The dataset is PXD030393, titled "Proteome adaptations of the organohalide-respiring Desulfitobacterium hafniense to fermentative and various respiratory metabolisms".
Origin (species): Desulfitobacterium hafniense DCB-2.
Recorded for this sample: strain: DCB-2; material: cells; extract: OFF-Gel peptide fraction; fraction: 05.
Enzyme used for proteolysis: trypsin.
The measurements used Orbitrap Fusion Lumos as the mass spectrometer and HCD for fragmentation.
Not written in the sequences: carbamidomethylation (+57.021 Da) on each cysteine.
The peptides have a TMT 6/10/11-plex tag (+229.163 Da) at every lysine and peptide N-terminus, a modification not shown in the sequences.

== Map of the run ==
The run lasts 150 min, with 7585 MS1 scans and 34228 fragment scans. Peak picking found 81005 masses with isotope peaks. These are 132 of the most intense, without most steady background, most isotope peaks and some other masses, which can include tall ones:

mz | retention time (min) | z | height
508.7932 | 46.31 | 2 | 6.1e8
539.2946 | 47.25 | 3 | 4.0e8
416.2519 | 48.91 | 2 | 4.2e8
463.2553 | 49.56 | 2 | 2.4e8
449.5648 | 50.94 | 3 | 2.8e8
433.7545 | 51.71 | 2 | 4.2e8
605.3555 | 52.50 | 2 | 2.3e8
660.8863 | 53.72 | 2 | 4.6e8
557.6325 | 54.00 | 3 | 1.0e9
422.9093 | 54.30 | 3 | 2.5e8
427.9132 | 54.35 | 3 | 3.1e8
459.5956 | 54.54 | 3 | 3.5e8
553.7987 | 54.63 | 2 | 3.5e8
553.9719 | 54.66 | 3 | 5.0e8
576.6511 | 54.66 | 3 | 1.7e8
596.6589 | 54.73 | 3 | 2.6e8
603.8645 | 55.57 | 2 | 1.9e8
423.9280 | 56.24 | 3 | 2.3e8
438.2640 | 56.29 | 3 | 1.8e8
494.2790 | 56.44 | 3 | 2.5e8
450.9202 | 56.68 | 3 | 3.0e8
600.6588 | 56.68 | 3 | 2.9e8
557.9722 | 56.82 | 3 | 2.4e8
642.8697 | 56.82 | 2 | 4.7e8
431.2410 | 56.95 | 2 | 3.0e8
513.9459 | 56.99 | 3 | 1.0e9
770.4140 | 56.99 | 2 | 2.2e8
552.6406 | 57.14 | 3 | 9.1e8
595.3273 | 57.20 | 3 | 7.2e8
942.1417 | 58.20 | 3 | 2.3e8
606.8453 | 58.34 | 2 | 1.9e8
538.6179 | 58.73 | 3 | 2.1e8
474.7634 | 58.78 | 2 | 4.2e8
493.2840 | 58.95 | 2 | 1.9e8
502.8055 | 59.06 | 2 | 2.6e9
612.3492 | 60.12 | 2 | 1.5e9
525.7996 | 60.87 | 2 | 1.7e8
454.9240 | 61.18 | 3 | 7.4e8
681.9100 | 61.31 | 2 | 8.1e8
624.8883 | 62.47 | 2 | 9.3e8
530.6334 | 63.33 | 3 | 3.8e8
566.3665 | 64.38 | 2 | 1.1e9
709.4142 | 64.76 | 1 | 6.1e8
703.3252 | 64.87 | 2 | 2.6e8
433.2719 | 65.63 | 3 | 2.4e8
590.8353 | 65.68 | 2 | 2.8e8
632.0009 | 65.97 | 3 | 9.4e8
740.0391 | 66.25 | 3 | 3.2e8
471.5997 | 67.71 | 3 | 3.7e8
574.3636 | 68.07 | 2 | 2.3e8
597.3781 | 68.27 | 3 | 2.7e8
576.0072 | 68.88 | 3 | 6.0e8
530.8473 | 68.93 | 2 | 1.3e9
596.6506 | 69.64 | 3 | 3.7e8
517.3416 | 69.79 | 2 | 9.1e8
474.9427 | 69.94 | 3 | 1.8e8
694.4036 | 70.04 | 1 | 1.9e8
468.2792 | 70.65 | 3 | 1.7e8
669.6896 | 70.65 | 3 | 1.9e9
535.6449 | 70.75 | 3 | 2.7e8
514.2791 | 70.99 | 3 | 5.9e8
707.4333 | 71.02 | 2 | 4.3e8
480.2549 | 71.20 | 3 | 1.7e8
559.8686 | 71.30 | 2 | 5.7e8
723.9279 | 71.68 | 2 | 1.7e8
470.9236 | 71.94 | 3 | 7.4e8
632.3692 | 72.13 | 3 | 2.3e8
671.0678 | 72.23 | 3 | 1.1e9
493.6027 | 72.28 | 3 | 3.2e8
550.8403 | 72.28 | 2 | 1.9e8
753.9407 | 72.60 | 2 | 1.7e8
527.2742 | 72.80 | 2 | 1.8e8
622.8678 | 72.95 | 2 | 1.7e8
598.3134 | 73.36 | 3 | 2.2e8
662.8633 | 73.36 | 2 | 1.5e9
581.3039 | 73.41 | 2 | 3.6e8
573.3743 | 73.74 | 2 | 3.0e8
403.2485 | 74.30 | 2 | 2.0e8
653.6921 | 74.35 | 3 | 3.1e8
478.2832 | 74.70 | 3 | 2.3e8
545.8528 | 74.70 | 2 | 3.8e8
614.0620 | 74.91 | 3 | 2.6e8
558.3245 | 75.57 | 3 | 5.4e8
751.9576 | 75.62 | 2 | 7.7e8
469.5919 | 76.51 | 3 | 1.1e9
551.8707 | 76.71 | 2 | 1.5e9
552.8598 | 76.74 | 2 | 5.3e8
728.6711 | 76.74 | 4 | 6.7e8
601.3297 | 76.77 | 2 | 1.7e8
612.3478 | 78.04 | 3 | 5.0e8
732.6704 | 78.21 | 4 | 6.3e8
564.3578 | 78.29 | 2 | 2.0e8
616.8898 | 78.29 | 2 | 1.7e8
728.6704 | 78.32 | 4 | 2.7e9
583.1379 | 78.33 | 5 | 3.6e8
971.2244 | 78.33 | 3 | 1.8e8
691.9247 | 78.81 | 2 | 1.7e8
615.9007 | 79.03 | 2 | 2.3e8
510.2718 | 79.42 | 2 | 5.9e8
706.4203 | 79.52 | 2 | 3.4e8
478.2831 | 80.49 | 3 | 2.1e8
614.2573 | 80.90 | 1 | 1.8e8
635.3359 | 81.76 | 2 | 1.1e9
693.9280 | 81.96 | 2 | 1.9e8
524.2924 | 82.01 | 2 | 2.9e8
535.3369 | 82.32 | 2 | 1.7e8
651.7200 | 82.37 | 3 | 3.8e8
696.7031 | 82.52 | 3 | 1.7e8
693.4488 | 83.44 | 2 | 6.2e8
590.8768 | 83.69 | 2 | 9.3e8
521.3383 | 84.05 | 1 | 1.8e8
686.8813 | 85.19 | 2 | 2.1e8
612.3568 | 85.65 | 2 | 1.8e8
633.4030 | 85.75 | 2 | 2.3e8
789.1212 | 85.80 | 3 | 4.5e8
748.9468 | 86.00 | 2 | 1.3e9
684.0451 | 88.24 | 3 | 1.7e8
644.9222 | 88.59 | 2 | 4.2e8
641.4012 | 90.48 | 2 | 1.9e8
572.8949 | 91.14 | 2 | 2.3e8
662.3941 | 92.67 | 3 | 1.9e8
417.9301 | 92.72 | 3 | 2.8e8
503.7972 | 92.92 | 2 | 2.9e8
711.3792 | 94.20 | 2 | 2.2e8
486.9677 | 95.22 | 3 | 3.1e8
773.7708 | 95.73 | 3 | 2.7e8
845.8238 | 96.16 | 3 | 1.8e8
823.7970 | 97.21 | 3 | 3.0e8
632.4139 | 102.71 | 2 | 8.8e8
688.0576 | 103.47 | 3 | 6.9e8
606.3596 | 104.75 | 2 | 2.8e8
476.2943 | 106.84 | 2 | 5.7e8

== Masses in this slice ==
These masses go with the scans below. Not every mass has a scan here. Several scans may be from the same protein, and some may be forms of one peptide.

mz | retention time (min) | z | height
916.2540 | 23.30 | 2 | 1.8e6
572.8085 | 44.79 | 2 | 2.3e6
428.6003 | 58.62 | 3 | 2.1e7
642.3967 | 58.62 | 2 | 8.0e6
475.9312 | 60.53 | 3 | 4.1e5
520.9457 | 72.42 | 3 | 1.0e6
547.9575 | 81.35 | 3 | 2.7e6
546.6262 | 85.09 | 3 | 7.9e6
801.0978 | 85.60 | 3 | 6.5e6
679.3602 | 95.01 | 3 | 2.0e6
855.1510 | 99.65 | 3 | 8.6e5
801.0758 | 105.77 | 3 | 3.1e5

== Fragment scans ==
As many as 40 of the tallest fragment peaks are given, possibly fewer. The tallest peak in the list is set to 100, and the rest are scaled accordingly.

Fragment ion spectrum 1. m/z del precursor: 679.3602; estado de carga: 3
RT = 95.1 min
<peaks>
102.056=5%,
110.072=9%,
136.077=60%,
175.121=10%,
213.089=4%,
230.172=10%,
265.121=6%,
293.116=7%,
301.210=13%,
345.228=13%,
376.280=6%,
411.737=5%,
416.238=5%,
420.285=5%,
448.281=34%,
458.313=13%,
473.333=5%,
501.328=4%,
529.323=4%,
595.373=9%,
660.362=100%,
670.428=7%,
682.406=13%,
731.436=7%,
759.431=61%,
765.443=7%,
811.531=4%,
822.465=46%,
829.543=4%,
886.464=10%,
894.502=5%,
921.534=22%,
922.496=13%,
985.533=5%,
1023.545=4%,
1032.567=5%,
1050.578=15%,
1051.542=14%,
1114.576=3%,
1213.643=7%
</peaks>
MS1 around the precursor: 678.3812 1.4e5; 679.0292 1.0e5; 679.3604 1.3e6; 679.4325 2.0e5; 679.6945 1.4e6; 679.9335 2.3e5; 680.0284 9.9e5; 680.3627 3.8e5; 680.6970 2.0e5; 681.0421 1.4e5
Top hit: AFPDVYEVGM(+15.99)SHLGLR (99%)
Peak assignments:
175.121 y1 +R
345.228 y3 +GL
458.313 y4 +L
595.373 y5 +H
682.406 y6 +S
886.464 y8 +GM(+15.99)
985.533 y9 +V
1114.576 y10 +E
301.210 b1 +A
448.281 b2 +F
660.362 b4 +PD
759.431 b5 +V
922.496 b6 +Y
1051.542 b7 +E
765.443 y7-CH4SO
822.465 y8-CH4SO
921.534 y9-CH4SO
1050.578 y10-CH4SO
1213.643 y11-CH4SO
420.285 a2
731.436 a5
894.502 a6
1023.545 a7
213.089 int PD
265.121 int YE-CO
293.116 int YE
102.056 imm. E
110.072 imm. H
136.077 imm. Y
230.172 whole tag

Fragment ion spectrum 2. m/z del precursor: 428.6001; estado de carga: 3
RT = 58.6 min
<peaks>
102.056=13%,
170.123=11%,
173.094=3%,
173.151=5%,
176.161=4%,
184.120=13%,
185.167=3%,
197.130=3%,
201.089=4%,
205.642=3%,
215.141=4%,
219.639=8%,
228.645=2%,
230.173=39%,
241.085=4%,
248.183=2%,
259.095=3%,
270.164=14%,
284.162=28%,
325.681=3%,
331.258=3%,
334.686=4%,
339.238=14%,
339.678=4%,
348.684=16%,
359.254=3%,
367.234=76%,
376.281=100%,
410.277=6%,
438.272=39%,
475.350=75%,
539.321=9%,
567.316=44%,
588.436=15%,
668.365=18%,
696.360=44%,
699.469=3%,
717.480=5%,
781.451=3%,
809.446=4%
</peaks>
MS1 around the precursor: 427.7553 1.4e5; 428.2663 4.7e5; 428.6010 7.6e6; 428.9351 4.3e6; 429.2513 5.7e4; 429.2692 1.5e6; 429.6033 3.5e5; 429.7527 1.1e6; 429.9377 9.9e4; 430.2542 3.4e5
Top hit: HAEELVK (99%)
Peak assignments:
376.281 y1 +K
475.350 y2 +V
588.436 y3 +L
717.480 y4 +E
367.234 b1 +H
184.120 b1 2+
438.272 b2 +A
219.639 b2 2+
567.316 b3 +E
284.162 b3 2+
696.360 b4 +E
348.684 b4 2+
809.446 b5 +L
359.254 y1-NH3
699.469 y4-H2O
339.678 b4-H2O 2+
339.238 a1
410.277 a2
539.321 a3
668.365 a4
781.451 a5
173.094 int AE-CO
201.089 int AE
241.085 int EE-H2O
259.095 int EE
102.056 imm. E
230.173 whole tag

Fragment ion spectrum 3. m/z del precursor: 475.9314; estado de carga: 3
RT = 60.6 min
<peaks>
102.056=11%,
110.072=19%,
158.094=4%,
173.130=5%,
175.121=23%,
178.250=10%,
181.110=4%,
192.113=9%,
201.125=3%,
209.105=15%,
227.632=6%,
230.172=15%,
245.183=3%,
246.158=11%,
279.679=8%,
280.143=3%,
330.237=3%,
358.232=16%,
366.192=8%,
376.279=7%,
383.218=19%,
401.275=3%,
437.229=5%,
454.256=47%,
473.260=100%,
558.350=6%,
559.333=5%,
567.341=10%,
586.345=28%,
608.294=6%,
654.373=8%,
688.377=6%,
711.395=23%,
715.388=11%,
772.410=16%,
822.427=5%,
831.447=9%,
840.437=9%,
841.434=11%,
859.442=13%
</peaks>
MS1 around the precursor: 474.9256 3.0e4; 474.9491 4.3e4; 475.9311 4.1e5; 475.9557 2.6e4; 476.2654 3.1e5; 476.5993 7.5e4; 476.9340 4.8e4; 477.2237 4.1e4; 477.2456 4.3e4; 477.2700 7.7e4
Top hit: QDIQ(+0.98)GSIAHAR (99%)
Peak assignments:
175.121 y1 +R
246.158 y2 +A
383.218 y3 +H
192.113 y3 2+
454.256 y4 +A
227.632 y4 2+
567.341 y5 +I
654.373 y6 +S
711.395 y7 +G
840.437 y8 +Q(+0.98)
358.232 b1 +Q
473.260 b2 +D
586.345 b3 +I
715.388 b4 +Q(+0.98)
772.410 b5 +G
859.442 b6 +S
158.094 y1-NH3
366.192 y3-NH3
437.229 y4-NH3
822.427 y8-H2O
841.434 b6-H2O
330.237 a1
558.350 a3
831.447 a6
173.130 int SI-CO
181.110 int AH-CO
201.125 int SI
209.105 int AH
280.143 int AHA
110.072 imm. H
230.172 whole tag

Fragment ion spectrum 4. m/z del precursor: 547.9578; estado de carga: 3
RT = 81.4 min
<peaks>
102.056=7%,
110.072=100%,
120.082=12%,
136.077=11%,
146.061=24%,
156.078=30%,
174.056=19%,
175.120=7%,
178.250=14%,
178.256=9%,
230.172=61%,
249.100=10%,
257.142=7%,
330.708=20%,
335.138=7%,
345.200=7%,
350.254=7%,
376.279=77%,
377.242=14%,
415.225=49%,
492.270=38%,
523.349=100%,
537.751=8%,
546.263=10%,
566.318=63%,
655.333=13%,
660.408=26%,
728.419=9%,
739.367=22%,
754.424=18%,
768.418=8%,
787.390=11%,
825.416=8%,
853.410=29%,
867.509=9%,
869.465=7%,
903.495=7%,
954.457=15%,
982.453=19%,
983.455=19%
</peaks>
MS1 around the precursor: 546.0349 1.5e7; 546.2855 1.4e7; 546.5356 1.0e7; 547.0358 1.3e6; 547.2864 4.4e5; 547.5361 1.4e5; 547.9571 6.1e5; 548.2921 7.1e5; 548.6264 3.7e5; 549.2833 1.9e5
Top hit: FDGW(+3.99)NEHFK (90%)
Peak assignments:
376.279 y1 +K
523.349 y2 +F
660.408 y3 +H
330.708 y3 2+
903.495 y5 +NE
377.242 b1 +F
492.270 b2 +D
739.367 b4 +GW(+3.99)
853.410 b5 +N
982.453 b6 +E
825.416 a5
954.457 a6
102.056 imm. E
110.072 imm. H
120.082 imm. F
230.172 whole tag
983.455 b6 iso1

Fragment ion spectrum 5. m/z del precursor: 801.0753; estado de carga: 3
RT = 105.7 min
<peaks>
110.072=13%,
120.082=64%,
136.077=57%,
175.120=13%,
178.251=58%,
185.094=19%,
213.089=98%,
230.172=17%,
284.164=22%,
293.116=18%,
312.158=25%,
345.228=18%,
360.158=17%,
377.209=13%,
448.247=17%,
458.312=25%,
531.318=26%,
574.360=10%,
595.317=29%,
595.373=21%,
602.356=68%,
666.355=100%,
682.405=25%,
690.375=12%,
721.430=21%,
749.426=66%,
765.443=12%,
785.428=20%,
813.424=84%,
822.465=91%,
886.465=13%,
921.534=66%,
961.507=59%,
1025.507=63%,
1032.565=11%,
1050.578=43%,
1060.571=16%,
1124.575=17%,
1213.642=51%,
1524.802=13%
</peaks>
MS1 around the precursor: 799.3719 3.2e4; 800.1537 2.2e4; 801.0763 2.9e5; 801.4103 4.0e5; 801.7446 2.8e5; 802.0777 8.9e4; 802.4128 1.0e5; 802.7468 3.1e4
Compared with scan 1, the neutral mass is about 365.15 Da heavier. The peaks in common include that scan's y1, y3, y4, y5, y6 and y8. Shifted by that mass: that scan's b1 to 666.355 (b4 here), b2 to 813.424 (b5 here), b4 to 1025.507 (b7 here), b5 to 1124.575 (b8 here).
Top hit: M(+15.99)AFAFPDVYEVGM(+15.99)SHLGLR (99%)
Peak assignments:
175.120 y1 +R
345.228 y3 +GL
458.312 y4 +L
595.373 y5 +H
682.405 y6 +S
886.465 y8 +GM(+15.99)
377.209 b1 +M(+15.99)
448.247 b2 +A
595.317 b3 +F
666.355 b4 +A
813.424 b5 +F
1025.507 b7 +PD
1124.575 b8 +V
765.443 y7-CH4SO
822.465 y8-CH4SO
921.534 y9-CH4SO
1050.578 y10-CH4SO
1213.642 y11-CH4SO
1524.802 y14-CH4SO
531.318 b3-CH4SO
602.356 b4-CH4SO
749.426 b5-CH4SO
961.507 b7-CH4SO
1060.571 b8-CH4SO
785.428 a5
312.158 int PDV
360.158 int FPD
110.072 imm. H
120.082 imm. F
136.077 imm. Y
230.172 whole tag

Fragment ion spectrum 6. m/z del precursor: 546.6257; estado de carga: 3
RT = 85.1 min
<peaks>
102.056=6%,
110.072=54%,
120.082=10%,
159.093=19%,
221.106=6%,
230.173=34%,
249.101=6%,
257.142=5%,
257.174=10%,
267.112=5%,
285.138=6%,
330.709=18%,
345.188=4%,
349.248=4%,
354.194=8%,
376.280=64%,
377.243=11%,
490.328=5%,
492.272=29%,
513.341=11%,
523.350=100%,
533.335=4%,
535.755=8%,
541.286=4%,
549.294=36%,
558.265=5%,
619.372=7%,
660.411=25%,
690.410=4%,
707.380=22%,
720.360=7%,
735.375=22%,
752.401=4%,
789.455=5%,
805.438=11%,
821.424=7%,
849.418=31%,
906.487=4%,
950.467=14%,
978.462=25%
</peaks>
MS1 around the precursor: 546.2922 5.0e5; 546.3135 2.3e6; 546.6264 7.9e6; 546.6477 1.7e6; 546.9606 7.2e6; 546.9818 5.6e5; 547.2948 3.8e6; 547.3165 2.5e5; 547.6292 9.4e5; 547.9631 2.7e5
Against scan 4, the neutral mass is about 4.00 Da lighter. Recurring here: that scan's b1, b2, y1, y2, y3 and y3 2+. Shifted by that mass: scan 4's b4 to 735.375, b5 to 849.418, b6 to 978.462.
Top hit: FDGWNEHFK (99%)
Peak assignments:
376.280 y1 +K
523.350 y2 +F
660.411 y3 +H
330.709 y3 2+
789.455 y4 +E
377.243 b1 +F
492.272 b2 +D
549.294 b3 +G
735.375 b4 +W
849.418 b5 +N
978.462 b6 +E
558.265 b7 2+ +H
349.248 a1
707.380 a4
821.424 a5
950.467 a6
249.101 int EH-H2O
257.142 int HF-CO
267.112 int EH
285.138 int HF
102.056 imm. E
110.072 imm. H
120.082 imm. F
159.093 imm. W
230.173 whole tag

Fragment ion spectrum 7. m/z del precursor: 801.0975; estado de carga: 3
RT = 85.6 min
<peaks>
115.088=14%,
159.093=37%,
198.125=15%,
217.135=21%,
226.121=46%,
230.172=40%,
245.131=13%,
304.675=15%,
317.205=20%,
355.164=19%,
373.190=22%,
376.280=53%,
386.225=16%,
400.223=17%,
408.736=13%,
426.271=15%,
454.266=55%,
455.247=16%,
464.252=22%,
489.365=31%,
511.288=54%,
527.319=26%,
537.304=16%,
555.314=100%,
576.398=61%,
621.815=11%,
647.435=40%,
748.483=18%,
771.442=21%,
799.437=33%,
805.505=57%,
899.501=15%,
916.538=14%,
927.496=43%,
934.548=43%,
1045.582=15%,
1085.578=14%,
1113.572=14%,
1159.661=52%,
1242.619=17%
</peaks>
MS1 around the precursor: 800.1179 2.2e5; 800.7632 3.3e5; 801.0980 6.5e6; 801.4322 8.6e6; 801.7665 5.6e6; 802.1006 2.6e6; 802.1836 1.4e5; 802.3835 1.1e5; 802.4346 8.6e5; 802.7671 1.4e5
Top hit: SHTPFQWEPQEGTASLK (99%)
Peak assignments:
376.280 y1 +K
489.365 y2 +L
576.398 y3 +S
647.435 y4 +A
748.483 y5 +T
805.505 y6 +G
934.548 y7 +E
1159.661 y9 +PQ
317.205 b1 +S
454.266 b2 +H
555.314 b3 +T
799.437 b5 +PF
400.223 b5 2+
927.496 b6 +Q
464.252 b6 2+
1113.572 b7 +W
1242.619 b8 +E
621.815 b8 2+
916.538 y7-H2O
1045.582 y8-NH3
537.304 b3-H2O
455.247 b6-H2O 2+
426.271 a2
527.319 a3
771.442 a5
899.501 a6
1085.578 a7
198.125 int PQ-CO
217.135 int PF-CO
226.121 int PQ
245.131 int PF
355.164 int EPQ
373.190 int PFQ
159.093 imm. W
230.172 whole tag

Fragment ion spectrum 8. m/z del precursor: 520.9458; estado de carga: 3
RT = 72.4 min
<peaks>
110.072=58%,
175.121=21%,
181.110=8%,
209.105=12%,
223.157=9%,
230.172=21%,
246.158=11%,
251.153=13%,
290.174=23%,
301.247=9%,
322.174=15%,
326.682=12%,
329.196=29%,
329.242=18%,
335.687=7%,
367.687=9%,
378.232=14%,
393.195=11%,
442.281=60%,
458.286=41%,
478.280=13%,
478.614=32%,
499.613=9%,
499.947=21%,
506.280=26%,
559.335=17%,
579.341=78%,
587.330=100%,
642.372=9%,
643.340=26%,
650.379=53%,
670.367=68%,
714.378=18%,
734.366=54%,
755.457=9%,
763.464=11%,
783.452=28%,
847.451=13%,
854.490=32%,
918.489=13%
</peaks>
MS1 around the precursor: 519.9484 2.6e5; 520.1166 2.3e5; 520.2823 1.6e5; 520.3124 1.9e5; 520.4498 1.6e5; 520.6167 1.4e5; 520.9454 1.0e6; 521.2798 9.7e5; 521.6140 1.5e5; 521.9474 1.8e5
Top hit: VEEM(+15.99)IAHLM(+15.99)AR (99%)
Peak assignments:
175.121 y1 +R
246.158 y2 +A
393.195 y3 +M(+15.99)
506.280 y4 +L
643.340 y5 +H
322.174 y5 2+
714.378 y6 +A
329.242 b1 +V
458.286 b2 +E
587.330 b3 +E
734.366 b4 +M(+15.99)
847.451 b5 +I
918.489 b6 +A
329.196 y3-CH4SO
442.281 y4-CH4SO
579.341 y5-CH4SO
290.174 y5-CH4SO 2+
650.379 y6-CH4SO
763.464 y7-CH4SO
670.367 b4-CH4SO
783.452 b5-CH4SO
854.490 b6-CH4SO
301.247 a1
559.335 a3
499.613 precursor-CH4SO 3+
181.110 int AH-CO
209.105 int AH
223.157 int HL-CO
251.153 int HL
110.072 imm. H
230.172 whole tag

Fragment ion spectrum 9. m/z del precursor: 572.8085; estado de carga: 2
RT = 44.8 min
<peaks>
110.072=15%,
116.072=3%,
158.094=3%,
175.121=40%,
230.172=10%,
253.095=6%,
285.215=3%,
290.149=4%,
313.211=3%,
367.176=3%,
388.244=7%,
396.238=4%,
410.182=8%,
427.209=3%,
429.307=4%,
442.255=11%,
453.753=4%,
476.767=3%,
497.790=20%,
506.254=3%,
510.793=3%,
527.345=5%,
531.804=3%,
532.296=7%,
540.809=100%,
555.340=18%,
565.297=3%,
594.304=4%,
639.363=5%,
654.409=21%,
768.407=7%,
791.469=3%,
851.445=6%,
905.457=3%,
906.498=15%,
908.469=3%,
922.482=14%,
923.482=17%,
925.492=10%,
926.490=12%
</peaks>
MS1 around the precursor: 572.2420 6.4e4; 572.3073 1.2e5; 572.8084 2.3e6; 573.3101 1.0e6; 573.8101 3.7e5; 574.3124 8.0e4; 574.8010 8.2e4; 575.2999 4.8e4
Top hit: M(+15.99)EIVHDR (99%)
Peak assignments:
175.121 y1 +R
290.149 y2 +D
427.209 y3 +H
639.363 y5 +IV
768.407 y6 +E
506.254 b2 +M(+15.99)E
158.094 y1-NH3
410.182 y3-NH3
442.255 b2-CH4SO
555.340 b3-CH4SO
654.409 b4-CH4SO
791.469 b5-CH4SO
906.498 b6-CH4SO
540.809 precursor-CH4SO 2+
110.072 imm. H
230.172 whole tag

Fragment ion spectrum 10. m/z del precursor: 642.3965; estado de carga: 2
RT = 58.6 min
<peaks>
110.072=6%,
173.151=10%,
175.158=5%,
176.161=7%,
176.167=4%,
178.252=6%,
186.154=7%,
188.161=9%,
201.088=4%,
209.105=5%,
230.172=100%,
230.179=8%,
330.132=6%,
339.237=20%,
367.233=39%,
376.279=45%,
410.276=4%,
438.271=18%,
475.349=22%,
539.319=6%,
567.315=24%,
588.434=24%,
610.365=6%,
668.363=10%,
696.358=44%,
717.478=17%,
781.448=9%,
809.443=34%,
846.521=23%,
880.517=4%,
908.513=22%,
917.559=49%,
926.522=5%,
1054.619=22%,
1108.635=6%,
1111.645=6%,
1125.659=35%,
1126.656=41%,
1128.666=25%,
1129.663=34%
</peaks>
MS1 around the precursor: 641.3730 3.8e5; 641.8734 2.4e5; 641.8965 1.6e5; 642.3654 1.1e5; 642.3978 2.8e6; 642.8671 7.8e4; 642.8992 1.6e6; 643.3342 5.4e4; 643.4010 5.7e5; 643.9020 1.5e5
Same neutral mass as scan 2, at another charge and at about the same time. The peaks in common include scan 2's b2, b3, b4, b5, y1, y2, y3 and y4.
Top hit: HAEELVK (99%)
Peak assignments:
376.279 y1 +K
475.349 y2 +V
588.434 y3 +L
717.478 y4 +E
846.521 y5 +E
917.559 y6 +A
367.233 b1 +H
438.271 b2 +A
567.315 b3 +E
696.358 b4 +E
809.443 b5 +L
908.513 b6 +V
339.237 a1
410.276 a2
539.319 a3
668.363 a4
781.448 a5
880.517 a6
201.088 int AE
330.132 int AEE
110.072 imm. H
230.172 whole tag

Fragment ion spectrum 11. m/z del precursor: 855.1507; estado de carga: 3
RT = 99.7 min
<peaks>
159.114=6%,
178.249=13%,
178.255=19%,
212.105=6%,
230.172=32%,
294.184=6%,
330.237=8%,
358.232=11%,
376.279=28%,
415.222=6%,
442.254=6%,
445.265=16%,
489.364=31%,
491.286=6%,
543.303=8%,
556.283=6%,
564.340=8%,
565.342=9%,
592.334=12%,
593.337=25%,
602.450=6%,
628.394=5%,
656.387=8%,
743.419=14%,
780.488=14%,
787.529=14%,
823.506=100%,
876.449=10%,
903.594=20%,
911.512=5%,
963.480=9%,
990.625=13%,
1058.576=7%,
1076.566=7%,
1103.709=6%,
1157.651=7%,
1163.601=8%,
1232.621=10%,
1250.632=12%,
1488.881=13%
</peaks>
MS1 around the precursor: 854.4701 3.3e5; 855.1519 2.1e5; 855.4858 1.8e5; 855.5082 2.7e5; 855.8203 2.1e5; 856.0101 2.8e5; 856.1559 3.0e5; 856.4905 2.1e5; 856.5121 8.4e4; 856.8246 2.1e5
Top hit: FNQQESLSSPNTTIGQIIK (99%)
Peak assignments:
376.279 y1 +K
489.364 y2 +I
602.450 y3 +I
787.529 y5 +GQ
491.286 b2 +FN
876.449 b5 +QQE
963.480 b6 +S
1076.566 b7 +L
1163.601 b8 +S
1250.632 b9 +S
1232.621 b9-H2O
230.172 whole tag

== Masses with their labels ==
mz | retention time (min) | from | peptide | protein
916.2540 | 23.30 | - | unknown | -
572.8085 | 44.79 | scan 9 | M(+15.99)EIVHDR | Radical SAM domain protein (B8FUS6)
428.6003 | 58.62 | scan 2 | HAEELVK | Radical SAM domain protein (B8FUS6)
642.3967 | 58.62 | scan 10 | HAEELVK | Radical SAM domain protein (B8FUS6)
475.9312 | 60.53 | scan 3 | QDIQ(+0.98)GSIAHAR | argH
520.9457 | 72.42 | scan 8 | VEEM(+15.99)IAHLM(+15.99)AR | Primosome, DnaD subunit (B8FX91)
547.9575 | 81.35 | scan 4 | FDGW(+3.99)NEHFK | Radical SAM domain protein (B8FUS6)
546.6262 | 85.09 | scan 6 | FDGWNEHFK | Radical SAM domain protein (B8FUS6)
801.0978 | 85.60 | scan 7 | SHTPFQWEPQEGTASLK | Radical SAM domain protein (B8FUS6)
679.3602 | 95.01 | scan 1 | AFPDVYEVGM(+15.99)SHLGLR | Radical SAM domain protein (B8FUS6)
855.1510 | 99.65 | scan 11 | FNQQESLSSPNTTIGQIIK | Primosome, DnaD subunit (B8FX91)
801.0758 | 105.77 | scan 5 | M(+15.99)AFAFPDVYEVGM(+15.99)SHLGLR | Radical SAM domain protein (B8FUS6)

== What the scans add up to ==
- Scans 1, 2, 4, 5, 6, 7, 9 and 10: 6 peptides of Radical SAM domain protein (Dhaf_4341, B8FUS6). These scans cover residues 45-63, 259-265, 301-307, 461-477 and 529-537 of its 618 residues.
- Scans 8 and 11: 2 peptides of Primosome, DnaD subunit (Dhaf_2786, B8FX91). These scans cover residues 72-82 and 134-152 of its 258 residues.